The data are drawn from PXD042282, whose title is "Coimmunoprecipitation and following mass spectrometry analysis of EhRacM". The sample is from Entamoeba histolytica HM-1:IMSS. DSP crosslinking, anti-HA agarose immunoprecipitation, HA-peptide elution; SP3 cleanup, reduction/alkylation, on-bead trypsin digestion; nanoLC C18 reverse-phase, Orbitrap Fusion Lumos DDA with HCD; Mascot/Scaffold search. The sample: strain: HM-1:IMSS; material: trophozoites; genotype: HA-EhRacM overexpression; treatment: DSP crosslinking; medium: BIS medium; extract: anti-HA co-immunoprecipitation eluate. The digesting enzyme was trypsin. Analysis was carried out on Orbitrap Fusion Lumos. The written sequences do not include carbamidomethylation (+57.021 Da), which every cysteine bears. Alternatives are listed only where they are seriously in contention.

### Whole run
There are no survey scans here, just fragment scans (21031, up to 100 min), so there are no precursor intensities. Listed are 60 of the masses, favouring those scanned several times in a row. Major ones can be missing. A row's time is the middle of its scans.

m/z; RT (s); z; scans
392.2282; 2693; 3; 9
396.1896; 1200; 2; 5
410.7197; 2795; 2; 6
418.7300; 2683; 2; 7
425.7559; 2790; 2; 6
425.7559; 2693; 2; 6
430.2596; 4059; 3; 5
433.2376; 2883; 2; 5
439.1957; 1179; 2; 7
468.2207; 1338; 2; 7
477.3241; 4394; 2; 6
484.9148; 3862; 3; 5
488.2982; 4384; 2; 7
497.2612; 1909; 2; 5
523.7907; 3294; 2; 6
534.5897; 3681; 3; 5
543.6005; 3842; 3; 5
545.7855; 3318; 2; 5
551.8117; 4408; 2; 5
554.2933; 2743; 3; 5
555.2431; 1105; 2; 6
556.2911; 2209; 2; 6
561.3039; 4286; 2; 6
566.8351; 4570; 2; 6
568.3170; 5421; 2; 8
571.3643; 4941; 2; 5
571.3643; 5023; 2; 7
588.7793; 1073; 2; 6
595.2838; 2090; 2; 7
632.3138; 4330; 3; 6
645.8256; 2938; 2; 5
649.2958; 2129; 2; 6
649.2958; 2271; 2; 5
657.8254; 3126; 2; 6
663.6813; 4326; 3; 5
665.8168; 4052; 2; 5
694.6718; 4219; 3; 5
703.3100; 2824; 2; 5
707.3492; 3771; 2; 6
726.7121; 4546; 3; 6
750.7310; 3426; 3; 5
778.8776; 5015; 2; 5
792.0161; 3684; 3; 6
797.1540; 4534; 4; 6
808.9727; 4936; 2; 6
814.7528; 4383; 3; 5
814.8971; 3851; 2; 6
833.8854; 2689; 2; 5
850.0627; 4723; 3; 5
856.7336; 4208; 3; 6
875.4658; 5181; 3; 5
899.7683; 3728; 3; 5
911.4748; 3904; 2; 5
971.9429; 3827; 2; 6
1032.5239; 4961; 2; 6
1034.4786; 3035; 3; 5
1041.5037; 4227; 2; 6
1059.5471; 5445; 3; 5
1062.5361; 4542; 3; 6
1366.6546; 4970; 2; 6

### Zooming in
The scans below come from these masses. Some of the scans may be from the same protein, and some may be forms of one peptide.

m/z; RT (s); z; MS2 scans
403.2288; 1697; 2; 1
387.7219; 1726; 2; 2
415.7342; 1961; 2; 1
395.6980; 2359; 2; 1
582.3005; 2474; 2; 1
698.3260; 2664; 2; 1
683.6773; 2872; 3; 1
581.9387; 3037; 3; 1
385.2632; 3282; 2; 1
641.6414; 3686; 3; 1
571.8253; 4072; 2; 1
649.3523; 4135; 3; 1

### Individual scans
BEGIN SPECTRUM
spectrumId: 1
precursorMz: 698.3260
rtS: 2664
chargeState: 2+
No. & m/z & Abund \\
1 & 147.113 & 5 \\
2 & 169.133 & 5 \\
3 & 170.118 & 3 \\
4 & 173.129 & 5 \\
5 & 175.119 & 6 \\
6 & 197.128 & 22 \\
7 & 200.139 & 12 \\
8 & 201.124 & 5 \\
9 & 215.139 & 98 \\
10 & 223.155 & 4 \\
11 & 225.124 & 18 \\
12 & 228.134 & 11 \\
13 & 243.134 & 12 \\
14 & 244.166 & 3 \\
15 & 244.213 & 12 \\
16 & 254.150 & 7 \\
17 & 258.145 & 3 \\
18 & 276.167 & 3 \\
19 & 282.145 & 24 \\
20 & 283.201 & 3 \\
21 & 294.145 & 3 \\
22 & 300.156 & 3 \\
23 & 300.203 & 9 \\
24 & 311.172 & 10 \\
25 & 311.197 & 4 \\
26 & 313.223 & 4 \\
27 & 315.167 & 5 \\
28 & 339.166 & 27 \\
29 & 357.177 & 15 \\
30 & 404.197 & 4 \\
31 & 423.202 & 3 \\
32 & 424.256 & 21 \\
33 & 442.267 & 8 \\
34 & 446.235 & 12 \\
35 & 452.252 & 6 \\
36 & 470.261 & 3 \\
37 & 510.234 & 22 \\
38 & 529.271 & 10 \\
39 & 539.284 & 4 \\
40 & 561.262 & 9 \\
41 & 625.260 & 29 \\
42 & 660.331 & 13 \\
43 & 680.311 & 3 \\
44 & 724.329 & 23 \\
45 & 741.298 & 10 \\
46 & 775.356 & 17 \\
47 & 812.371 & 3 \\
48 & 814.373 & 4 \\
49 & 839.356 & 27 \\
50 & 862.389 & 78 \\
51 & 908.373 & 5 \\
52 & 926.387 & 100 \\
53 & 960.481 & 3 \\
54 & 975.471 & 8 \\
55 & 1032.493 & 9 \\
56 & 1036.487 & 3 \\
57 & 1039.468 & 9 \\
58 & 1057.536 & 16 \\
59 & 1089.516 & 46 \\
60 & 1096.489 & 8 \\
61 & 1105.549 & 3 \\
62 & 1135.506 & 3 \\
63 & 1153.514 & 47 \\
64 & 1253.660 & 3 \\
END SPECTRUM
Hits:
#1 EIGGISDVDSM(ox)TR - 0.99
Assigned peaks:
* 175.119 = y1
* 276.167 = y2
* 423.202 = y3
* 510.234 = y4
* 625.260 = y5
* 724.329 = y6
* 839.356 = y7
* 926.387 = y8
* 1039.468 = y9
* 1096.489 = y10
* 1153.514 = y11
* 243.134 = b2
* 300.156 = b3
* 357.177 = b4
* 470.261 = b5
* 446.235 = y4-CH4SO
* 561.262 = y5-CH4SO
* 660.331 = y6-CH4SO
* 775.356 = y7-CH4SO
* 862.389 = y8-CH4SO
* 908.373 = y8-H2O
* 975.471 = y9-CH4SO
* 1032.493 = y10-CH4SO
* 1089.516 = y11-CH4SO
* 1135.506 = y11-H2O
* 225.124 = b2-H2O
* 282.145 = b3-H2O
* 339.166 = b4-H2O
* 452.252 = b5-H2O
* 539.284 = b6-H2O
* 215.139 = a2
* 442.267 = a5
* 173.129 = int IS-CO
* 201.124 = int IS
* 228.134 = int IGG
* 258.145 = int GIS
* 315.167 = int GGIS

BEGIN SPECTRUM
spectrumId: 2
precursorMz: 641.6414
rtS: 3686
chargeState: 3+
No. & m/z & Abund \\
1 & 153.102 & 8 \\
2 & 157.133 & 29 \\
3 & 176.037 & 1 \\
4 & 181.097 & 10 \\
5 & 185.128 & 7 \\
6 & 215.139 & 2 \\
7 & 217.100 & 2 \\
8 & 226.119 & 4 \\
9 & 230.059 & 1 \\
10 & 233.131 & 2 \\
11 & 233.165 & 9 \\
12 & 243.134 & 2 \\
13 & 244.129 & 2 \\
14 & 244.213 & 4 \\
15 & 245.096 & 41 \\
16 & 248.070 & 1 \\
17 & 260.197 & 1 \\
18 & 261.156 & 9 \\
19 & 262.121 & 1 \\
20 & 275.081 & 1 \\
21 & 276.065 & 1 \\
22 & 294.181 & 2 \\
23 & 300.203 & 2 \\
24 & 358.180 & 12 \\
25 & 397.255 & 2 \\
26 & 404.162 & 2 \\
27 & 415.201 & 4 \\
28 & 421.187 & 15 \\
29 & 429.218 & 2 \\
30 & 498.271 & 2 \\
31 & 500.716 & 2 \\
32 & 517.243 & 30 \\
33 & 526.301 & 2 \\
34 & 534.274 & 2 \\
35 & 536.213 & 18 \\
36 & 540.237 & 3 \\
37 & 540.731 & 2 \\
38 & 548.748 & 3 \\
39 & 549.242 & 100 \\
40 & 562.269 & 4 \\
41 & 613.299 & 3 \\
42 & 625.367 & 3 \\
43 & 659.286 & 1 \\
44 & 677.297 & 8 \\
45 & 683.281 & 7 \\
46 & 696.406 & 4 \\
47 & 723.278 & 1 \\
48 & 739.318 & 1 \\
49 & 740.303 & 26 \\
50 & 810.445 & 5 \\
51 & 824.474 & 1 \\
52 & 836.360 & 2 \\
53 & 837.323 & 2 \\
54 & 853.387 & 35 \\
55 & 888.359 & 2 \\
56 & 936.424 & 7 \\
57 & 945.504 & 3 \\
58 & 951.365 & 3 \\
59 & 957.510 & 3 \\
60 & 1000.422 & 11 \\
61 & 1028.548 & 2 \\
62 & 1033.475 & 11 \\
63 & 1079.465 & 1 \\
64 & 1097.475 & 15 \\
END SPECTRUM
Hits:
#1 FLENCSGSAFNAVEHIK - 0.90
Assigned peaks:
* 260.197 = y2
* 397.255 = y3
* 526.301 = y4
* 625.367 = y5
* 696.406 = y6
* 810.445 = y7
* 957.510 = y8
* 1028.548 = y9
* 261.156 = b2
* 233.165 = a2

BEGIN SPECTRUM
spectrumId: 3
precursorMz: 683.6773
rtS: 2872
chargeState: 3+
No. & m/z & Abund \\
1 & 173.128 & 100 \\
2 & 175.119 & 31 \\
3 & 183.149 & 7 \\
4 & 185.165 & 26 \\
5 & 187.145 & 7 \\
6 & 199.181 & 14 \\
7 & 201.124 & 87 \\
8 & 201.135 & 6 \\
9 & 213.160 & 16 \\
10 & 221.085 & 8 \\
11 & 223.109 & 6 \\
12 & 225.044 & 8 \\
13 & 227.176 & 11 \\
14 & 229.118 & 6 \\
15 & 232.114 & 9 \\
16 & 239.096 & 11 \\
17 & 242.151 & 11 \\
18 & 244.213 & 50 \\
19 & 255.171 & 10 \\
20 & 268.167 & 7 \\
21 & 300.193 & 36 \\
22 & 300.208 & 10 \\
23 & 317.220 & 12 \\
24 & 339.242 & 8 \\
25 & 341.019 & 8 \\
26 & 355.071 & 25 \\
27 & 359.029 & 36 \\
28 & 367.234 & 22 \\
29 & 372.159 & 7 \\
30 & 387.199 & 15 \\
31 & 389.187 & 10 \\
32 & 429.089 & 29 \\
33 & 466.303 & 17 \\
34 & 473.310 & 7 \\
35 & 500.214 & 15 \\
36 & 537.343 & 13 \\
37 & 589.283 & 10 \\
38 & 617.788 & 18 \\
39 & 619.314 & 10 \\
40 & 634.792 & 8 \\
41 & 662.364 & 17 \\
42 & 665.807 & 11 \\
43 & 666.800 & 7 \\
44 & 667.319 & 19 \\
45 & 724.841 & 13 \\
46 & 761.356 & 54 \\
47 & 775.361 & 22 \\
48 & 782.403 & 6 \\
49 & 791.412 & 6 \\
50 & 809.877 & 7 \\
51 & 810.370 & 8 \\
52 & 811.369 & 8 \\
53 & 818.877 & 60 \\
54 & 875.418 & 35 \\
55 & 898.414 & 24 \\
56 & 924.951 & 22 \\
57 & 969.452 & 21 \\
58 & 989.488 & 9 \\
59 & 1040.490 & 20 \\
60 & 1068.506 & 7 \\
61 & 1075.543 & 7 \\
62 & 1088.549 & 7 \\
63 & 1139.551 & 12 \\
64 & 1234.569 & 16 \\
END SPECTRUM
Hits:
#1 SIVLSTDVGHAAHPNYPDR - 0.99
Assigned peaks:
* 175.119 = y1
* 387.199 = y3
* 761.356 = y6
* 898.414 = y7
* 969.452 = y8
* 1040.490 = y9
* 589.283 = y10++
* 1234.569 = y11
* 617.788 = y11++
* 667.319 = y12++
* 724.841 = y13++
* 775.361 = y14++
* 818.877 = y15++
* 875.418 = y16++
* 924.951 = y17++
* 201.124 = b2
* 300.193 = b3
* 809.877 = y15-H2O++
* 810.370 = y15-NH3++
* 173.128 = a2
* 185.165 = int IV-CO
* 213.160 = int IV

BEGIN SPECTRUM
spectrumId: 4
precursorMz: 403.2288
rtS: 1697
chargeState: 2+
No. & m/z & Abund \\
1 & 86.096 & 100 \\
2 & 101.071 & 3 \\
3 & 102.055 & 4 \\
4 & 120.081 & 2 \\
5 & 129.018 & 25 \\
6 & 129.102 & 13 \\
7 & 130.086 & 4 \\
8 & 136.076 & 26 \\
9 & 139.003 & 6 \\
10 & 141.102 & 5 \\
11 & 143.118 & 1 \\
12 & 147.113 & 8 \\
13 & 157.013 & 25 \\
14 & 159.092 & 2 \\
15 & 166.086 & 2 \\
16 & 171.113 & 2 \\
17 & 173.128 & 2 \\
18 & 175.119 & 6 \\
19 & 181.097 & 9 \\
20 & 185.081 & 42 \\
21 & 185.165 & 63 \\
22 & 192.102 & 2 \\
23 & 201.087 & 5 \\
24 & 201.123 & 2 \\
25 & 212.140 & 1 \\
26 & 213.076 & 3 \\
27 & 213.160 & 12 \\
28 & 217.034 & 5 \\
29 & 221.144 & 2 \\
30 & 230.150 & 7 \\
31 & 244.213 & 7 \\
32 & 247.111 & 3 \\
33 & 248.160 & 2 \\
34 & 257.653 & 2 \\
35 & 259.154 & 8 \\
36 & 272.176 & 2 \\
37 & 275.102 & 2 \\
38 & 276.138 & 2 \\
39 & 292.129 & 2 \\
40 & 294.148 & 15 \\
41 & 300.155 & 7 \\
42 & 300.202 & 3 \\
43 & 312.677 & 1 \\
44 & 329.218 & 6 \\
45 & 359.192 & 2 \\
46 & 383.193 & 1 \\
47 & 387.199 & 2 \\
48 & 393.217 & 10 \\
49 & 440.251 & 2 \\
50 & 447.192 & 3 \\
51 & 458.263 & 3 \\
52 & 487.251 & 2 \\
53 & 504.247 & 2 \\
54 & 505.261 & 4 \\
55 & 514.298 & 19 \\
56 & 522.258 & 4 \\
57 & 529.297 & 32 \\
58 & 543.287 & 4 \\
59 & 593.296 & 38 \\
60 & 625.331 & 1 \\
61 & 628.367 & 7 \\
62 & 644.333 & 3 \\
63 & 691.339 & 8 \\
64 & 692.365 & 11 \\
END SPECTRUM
Hits:
#1 LVAEVM(ox)K - 0.99
Assigned peaks:
* 147.113 = y1
* 294.148 = y2
* 393.217 = y3
* 522.258 = y4
* 593.296 = y5
* 692.365 = y6
* 213.160 = b2
* 129.102 = y1-H2O
* 130.086 = y1-NH3
* 230.150 = y2-CH4SO
* 276.138 = y2-H2O
* 329.218 = y3-CH4SO
* 458.263 = y4-CH4SO
* 504.247 = y4-H2O
* 529.297 = y5-CH4SO
* 628.367 = y6-CH4SO
* 185.165 = a2
* 143.118 = int VA-CO
* 171.113 = int VA
* 201.087 = int AE
* 247.111 = int VM(ox)
* 300.155 = int VAE
* 447.192 = int AEVM(ox)
* 86.096 = immonium L/I
* 102.055 = immonium E

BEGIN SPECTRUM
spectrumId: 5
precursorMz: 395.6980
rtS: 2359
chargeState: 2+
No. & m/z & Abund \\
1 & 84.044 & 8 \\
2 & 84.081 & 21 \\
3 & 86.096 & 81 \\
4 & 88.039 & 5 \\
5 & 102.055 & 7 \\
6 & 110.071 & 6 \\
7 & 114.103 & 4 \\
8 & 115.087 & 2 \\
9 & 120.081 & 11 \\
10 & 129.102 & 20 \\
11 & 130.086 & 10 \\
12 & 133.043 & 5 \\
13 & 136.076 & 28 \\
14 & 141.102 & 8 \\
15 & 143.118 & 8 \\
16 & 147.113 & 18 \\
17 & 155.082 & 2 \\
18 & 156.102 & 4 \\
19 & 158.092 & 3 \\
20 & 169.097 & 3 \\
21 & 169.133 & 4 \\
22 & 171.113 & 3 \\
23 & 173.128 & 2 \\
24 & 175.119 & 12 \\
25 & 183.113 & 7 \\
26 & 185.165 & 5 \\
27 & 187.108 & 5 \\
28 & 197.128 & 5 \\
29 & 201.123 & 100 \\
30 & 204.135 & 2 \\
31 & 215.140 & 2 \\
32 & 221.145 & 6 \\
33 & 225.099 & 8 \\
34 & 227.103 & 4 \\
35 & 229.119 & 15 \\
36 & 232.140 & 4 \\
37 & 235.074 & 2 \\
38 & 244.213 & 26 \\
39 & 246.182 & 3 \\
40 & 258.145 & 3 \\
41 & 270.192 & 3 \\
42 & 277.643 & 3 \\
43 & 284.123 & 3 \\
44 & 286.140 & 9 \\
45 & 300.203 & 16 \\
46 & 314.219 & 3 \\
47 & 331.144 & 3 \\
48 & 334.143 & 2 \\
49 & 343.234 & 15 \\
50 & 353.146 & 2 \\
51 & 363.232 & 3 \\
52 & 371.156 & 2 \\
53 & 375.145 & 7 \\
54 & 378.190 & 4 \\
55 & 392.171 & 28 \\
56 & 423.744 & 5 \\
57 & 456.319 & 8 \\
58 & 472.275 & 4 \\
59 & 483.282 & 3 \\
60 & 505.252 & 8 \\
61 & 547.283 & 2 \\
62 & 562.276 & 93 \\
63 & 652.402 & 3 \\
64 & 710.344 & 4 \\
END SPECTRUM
Hits:
#1 DLGICGR - 0.98
Assigned peaks:
* 175.119 = y1
* 232.140 = y2
* 392.171 = y3
* 505.252 = y4
* 562.276 = y5
* 229.119 = b2
* 286.140 = b3
* 158.092 = y1-NH3
* 375.145 = y3-NH3
* 88.039 = a1
* 201.123 = a2
* 258.145 = a3
* 143.118 = int LG-CO
* 171.113 = int LG
* 331.144 = int GIC
* 86.096 = immonium L/I
* 133.043 = immonium C(cam)

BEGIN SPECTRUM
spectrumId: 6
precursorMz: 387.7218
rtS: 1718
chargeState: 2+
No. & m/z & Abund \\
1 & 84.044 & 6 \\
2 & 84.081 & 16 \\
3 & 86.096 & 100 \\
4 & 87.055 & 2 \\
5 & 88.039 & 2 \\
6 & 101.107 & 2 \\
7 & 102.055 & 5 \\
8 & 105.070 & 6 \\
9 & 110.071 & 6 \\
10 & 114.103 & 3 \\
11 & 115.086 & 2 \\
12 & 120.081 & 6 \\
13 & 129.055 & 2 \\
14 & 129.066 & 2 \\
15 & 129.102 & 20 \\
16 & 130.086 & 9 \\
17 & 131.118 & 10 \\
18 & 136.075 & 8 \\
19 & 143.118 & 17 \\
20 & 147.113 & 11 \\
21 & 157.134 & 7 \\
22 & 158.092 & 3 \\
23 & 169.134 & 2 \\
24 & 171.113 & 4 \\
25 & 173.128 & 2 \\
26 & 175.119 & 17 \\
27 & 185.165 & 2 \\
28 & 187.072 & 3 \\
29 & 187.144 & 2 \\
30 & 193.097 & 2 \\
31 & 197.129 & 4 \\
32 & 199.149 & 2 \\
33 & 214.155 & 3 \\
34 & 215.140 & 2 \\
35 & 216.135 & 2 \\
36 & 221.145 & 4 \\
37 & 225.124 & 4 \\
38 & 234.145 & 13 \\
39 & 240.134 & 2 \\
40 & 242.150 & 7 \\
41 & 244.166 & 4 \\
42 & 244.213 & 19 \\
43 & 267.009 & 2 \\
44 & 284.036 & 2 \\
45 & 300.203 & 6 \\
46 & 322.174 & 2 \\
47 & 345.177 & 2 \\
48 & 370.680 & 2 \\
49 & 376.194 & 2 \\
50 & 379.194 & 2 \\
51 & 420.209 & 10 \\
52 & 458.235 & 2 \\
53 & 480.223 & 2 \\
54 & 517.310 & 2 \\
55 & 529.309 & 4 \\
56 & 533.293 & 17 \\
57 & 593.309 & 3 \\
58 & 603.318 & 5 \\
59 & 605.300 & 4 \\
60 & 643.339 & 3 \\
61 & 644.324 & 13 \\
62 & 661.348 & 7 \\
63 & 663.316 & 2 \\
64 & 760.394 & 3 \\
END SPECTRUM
Hits:
#1 IQIGESK - 0.99
Assigned peaks:
* 147.113 = y1
* 234.145 = y2
* 420.209 = y4
* 533.293 = y5
* 661.348 = y6
* 242.150 = b2
* 129.102 = y1-H2O
* 130.086 = y1-NH3
* 216.135 = y2-H2O
* 345.177 = y3-H2O
* 643.339 = y6-H2O
* 644.324 = y6-NH3
* 322.174 = y6-H2O++
* 225.124 = b2-NH3
* 214.155 = a2
* 143.118 = int IG-CO
* 171.113 = int IG
* 187.072 = int GE
* 84.044 = immonium E-H2O
* 84.081 = immonium K-NH3
* 86.096 = immonium L/I
* 101.107 = immonium K
* 102.055 = immonium E

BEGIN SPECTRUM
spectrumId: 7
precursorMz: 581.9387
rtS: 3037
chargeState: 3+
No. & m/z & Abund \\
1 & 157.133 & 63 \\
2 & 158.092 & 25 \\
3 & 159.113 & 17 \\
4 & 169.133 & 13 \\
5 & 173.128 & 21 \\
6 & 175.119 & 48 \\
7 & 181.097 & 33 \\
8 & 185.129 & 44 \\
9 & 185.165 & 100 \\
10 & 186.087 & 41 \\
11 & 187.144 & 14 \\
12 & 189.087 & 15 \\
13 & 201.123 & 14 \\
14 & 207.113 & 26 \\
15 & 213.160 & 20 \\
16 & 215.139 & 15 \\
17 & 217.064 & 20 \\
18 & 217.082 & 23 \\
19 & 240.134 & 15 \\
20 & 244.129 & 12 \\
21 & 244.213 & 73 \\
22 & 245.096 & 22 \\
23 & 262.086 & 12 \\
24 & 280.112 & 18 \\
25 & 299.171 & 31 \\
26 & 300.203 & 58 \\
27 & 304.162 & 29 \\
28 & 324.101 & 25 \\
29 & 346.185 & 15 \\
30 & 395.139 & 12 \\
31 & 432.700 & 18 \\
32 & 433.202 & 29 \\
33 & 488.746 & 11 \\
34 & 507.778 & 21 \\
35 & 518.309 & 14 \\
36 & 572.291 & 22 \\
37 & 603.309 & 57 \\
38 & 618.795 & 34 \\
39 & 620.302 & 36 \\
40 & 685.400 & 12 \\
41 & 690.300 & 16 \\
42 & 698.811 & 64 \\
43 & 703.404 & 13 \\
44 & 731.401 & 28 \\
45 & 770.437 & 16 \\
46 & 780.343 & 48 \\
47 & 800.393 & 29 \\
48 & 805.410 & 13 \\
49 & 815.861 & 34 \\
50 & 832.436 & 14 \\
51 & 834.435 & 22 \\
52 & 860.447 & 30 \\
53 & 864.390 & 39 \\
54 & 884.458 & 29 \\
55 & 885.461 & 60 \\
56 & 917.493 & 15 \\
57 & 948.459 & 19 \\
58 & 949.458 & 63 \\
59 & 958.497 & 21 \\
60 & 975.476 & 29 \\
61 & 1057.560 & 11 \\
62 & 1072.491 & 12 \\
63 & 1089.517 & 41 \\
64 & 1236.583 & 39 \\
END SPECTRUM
Hits:
#1 IAYCFNDEKGIEER - 0.99
Assigned peaks:
* 175.119 = y1
* 304.162 = y2
* 433.202 = y3
* 603.309 = y5
* 731.401 = y6
* 860.447 = y7
* 975.476 = y8
* 1089.517 = y9
* 1236.583 = y10
* 618.795 = y10++
* 698.811 = y11++
* 780.343 = y12++
* 815.861 = y13++
* 185.129 = b2
* 158.092 = y1-NH3
* 1072.491 = y9-NH3
* 690.300 = y11-NH3++
* 157.133 = a2
* 395.139 = int AYC

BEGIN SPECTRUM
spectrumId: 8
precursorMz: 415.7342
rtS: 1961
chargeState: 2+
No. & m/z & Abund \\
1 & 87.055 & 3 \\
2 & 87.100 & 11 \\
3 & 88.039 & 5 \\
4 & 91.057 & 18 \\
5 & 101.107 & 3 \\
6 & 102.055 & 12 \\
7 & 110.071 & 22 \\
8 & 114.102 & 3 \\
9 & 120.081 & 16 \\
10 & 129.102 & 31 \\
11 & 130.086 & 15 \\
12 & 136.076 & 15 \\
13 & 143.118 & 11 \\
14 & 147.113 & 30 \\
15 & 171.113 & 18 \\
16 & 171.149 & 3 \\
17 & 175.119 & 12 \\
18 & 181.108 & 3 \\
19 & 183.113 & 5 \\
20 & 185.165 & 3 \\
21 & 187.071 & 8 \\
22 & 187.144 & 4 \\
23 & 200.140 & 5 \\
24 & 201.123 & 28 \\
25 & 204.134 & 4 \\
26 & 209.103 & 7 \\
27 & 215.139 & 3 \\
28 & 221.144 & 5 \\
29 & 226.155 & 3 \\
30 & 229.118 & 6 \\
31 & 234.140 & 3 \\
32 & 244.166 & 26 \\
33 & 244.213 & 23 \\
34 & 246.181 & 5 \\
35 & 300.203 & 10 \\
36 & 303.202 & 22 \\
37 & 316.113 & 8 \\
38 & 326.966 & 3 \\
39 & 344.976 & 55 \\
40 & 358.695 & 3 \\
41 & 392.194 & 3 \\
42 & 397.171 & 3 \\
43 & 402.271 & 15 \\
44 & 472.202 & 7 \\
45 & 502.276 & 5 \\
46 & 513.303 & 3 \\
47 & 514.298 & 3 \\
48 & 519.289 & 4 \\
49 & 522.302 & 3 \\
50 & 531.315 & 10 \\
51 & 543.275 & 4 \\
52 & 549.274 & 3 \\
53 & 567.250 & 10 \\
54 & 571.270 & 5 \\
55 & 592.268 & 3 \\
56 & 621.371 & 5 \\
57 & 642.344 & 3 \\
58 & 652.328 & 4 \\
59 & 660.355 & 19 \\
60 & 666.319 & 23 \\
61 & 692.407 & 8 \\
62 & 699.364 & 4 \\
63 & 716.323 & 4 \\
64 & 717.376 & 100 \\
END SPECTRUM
Hits:
#1 LGEEVGVK - 0.99
Assigned peaks:
* 147.113 = y1
* 246.181 = y2
* 303.202 = y3
* 402.271 = y4
* 531.315 = y5
* 660.355 = y6
* 717.376 = y7
* 171.113 = b2
* 129.102 = y1-H2O
* 130.086 = y1-NH3
* 513.303 = y5-H2O
* 642.344 = y6-H2O
* 699.364 = y7-H2O
* 143.118 = a2
* 316.113 = int GEE
* 101.107 = immonium K
* 102.055 = immonium E

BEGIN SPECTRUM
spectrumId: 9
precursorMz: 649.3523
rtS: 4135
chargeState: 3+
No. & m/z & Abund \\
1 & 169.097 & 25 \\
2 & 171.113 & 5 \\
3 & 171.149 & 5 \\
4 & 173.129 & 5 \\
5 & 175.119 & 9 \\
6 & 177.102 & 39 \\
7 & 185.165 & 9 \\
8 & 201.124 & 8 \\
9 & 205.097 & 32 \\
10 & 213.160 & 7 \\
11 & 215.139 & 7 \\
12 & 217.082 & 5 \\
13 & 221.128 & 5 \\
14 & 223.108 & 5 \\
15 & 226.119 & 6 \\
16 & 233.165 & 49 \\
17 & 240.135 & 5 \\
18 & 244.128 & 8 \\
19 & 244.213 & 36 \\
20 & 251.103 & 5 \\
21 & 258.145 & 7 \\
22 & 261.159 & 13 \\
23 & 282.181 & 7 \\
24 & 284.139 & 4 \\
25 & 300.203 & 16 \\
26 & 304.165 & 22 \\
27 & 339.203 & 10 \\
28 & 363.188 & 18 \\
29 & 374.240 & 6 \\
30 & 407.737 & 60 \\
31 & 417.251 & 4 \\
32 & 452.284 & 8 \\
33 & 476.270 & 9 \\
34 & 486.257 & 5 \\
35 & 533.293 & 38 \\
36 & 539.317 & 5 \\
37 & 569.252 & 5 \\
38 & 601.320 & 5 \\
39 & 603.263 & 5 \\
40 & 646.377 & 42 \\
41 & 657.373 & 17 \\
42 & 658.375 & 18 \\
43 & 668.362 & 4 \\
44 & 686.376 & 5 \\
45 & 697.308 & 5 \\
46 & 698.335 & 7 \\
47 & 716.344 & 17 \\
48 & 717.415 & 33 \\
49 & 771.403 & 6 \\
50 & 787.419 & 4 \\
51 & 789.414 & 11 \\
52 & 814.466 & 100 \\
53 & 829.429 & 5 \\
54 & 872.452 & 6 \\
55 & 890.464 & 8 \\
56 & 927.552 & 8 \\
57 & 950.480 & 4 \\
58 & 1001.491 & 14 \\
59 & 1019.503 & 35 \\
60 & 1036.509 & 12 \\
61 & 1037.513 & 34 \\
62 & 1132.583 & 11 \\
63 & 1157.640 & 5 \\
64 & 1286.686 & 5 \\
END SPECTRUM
Hits:
#1 GFVIDKETELPAIGLSEK - 0.99
Assigned peaks:
* 363.188 = y3
* 476.270 = y4
* 533.293 = y5
* 646.377 = y6
* 717.415 = y7
* 814.466 = y8
* 407.737 = y8++
* 927.552 = y9
* 1157.640 = y11
* 1286.686 = y12
* 205.097 = b2
* 304.165 = b3
* 417.251 = b4
* 789.414 = b7
* 890.464 = b8
* 1019.503 = b9
* 1132.583 = b10
* 258.145 = y2-H2O
* 771.403 = b7-H2O
* 872.452 = b8-H2O
* 1001.491 = b9-H2O
* 177.102 = a2
* 169.097 = int PA
* 171.113 = int IG
* 173.129 = int LS-CO
* 185.165 = int VI-CO
* 201.124 = int LS
* 213.160 = int VI
* 217.082 = int SE
* 244.128 = int DK
* 282.181 = int LPA
* 339.203 = int PAIG
* 452.284 = int PAIGL
* 486.257 = int IDKE
* 539.317 = int PAIGLS

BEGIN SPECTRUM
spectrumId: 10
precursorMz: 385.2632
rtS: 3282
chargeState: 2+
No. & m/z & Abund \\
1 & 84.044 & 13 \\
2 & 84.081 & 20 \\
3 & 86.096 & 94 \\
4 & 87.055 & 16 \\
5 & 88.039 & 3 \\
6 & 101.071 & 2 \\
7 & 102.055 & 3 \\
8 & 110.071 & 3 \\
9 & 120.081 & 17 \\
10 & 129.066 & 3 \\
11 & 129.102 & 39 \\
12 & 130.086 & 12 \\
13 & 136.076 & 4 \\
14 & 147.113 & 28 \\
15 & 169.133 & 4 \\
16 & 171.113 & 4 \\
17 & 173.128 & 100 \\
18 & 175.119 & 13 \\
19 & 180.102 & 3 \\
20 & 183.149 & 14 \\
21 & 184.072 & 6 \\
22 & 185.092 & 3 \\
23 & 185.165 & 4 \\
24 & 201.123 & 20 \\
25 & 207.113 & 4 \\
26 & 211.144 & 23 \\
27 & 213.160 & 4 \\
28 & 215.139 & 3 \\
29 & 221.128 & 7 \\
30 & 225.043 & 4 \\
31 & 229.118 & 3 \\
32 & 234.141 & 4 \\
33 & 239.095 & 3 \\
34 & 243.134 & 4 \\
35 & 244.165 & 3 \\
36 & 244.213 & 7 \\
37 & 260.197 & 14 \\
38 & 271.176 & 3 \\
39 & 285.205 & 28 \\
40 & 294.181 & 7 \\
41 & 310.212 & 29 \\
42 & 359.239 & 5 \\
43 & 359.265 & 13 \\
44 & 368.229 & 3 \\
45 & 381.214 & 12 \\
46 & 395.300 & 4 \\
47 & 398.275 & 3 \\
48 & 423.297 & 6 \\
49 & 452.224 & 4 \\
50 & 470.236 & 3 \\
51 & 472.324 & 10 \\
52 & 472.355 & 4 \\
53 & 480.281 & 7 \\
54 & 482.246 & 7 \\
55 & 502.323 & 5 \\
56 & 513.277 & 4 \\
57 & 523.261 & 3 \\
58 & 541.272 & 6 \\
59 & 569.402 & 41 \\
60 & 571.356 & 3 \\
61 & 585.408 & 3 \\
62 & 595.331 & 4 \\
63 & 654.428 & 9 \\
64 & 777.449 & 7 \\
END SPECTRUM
Hits:
#1 SIPIVIK - 0.45
#2 SIPIVLK - 0.45
Assigned peaks, taking the likeliest candidate:
* 147.113 = y1
* 260.197 = y2
* 359.265 = y3
* 569.402 = y5
* 285.205 = y5++
* 201.123 = b2
* 129.102 = y1-H2O
* 130.086 = y1-NH3
* 173.128 = a2
* 183.149 = int IP-CO
* 185.165 = int IV-CO
* 211.144 = int IP
* 213.160 = int IV
* 310.212 = int PIV
* 423.297 = int IPIV
* 84.081 = immonium K-NH3
* 86.096 = immonium L/I

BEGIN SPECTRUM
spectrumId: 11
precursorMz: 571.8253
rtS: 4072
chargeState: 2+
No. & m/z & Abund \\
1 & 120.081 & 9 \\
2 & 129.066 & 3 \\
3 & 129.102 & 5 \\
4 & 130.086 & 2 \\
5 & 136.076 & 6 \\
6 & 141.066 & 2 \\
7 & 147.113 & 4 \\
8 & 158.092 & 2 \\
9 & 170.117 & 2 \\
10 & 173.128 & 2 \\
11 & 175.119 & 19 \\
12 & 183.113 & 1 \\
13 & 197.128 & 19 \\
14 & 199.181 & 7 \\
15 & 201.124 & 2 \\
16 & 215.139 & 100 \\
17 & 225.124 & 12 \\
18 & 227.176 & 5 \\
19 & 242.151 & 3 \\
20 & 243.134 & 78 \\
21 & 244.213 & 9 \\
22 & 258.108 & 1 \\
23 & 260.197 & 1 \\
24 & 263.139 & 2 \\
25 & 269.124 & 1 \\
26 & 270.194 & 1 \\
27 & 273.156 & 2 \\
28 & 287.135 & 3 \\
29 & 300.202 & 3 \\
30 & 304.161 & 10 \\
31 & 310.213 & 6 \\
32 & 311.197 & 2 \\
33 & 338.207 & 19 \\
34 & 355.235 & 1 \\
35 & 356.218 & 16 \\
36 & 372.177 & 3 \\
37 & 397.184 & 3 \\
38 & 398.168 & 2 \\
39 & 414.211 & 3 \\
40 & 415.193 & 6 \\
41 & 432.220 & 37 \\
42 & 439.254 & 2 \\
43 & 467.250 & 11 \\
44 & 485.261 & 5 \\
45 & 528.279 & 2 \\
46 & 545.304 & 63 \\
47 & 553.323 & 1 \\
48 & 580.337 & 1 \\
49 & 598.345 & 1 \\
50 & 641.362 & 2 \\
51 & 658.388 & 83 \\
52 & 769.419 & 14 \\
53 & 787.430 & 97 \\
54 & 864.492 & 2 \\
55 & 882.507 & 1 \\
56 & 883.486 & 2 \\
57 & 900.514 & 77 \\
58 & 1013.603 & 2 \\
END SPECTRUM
Hits:
#1 ELLELIQER - 0.99
Assigned peaks:
* 175.119 = y1
* 304.161 = y2
* 432.220 = y3
* 545.304 = y4
* 273.156 = y4++
* 658.388 = y5
* 787.430 = y6
* 900.514 = y7
* 1013.603 = y8
* 243.134 = b2
* 356.218 = b3
* 485.261 = b4
* 598.345 = b5
* 158.092 = y1-NH3
* 287.135 = y2-NH3
* 414.211 = y3-H2O
* 415.193 = y3-NH3
* 528.279 = y4-NH3
* 641.362 = y5-NH3
* 769.419 = y6-H2O
* 882.507 = y7-H2O
* 883.486 = y7-NH3
* 225.124 = b2-H2O
* 338.207 = b3-H2O
* 467.250 = b4-H2O
* 580.337 = b5-H2O
* 215.139 = a2
* 199.181 = int LL-CO
* 227.176 = int LL
* 242.151 = int IQ
* 258.108 = int QE
* 355.235 = int LIQ

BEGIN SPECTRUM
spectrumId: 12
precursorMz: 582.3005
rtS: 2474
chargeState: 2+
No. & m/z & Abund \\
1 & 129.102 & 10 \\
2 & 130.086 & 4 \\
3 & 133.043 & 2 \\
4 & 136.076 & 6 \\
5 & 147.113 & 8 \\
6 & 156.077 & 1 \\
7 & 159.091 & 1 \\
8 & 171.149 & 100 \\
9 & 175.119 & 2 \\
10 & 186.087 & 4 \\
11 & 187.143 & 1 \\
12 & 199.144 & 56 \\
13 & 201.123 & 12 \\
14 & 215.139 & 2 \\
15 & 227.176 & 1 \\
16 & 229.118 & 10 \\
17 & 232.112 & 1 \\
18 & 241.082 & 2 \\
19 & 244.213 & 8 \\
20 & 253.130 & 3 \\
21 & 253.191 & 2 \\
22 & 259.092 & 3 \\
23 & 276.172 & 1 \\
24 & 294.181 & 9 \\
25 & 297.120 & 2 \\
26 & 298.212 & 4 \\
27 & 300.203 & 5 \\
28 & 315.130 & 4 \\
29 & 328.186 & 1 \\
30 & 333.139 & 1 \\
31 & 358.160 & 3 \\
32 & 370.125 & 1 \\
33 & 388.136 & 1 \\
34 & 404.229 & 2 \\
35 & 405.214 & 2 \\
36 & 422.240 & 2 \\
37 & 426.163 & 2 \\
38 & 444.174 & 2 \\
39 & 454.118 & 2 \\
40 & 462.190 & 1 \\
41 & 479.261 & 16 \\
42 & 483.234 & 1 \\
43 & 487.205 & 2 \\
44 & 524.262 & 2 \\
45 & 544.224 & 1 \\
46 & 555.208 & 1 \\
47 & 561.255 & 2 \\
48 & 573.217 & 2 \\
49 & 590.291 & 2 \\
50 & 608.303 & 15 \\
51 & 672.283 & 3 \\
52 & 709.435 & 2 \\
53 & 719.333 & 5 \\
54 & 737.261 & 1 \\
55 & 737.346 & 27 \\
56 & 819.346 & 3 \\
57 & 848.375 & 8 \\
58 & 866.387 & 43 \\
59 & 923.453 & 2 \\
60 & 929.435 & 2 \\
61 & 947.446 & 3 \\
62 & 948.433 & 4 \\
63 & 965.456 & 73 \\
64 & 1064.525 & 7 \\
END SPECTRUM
Hits:
#1 VVVEEEGQFK - 0.99
Assigned peaks:
* 147.113 = y1
* 294.181 = y2
* 422.240 = y3
* 479.261 = y4
* 608.303 = y5
* 737.346 = y6
* 866.387 = y7
* 965.456 = y8
* 483.234 = y8++
* 1064.525 = y9
* 199.144 = b2
* 298.212 = b3
* 129.102 = y1-H2O
* 130.086 = y1-NH3
* 276.172 = y2-H2O
* 404.229 = y3-H2O
* 405.214 = y3-NH3
* 590.291 = y5-H2O
* 719.333 = y6-H2O
* 848.375 = y7-H2O
* 947.446 = y8-H2O
* 948.433 = y8-NH3
* 171.149 = a2
* 186.087 = int GQ
* 201.123 = int VE-CO
* 229.118 = int VE
* 241.082 = int EE-H2O
* 259.092 = int EE
* 297.120 = int EGQ-H2O
* 315.130 = int EGQ
* 328.186 = int VVE
* 358.160 = int VEE
* 370.125 = int EEE-H2O
* 388.136 = int EEE
* 444.174 = int EEGQ
* 487.205 = int VEEE

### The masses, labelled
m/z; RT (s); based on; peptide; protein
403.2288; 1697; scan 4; LVAEVM(ox)K; aspartyl aminopeptidase (C4M049)
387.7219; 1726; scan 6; IQIGESK; aspartyl aminopeptidase (C4M049)
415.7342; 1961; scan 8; LGEEVGVK; aspartyl aminopeptidase (C4M049)
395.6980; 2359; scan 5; DLGICGR; aspartyl aminopeptidase (C4M049)
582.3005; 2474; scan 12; VVVEEEGQFK; aspartyl aminopeptidase (C4M049)
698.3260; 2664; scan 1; EIGGISDVDSM(ox)TR; aspartyl aminopeptidase (C4M049)
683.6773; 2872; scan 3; SIVLSTDVGHAAHPNYPDR; aspartyl aminopeptidase (C4M049)
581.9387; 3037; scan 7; IAYCFNDEKGIEER; aspartyl aminopeptidase (C4M049)
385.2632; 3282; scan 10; SIPIVIK (I or L uncertain); aspartyl aminopeptidase (C4M049)
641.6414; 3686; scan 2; FLENCSGSAFNAVEHIK; aspartyl aminopeptidase (C4M049)
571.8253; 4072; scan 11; ELLELIQER; aspartyl aminopeptidase (C4M049)
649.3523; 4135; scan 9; GFVIDKETELPAIGLSEK; aspartyl aminopeptidase (C4M049)

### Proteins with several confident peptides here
- Scans 1, 2, 3, 4, 5, 6, 7, 8, 9, 10, 11 and 12: 12 peptides of aspartyl aminopeptidase (EHI_021340, C4M049). These scans cover residues 8-24, 118-141, 161-187, 280-319, 355-362 and 406-425 of its 435 residues.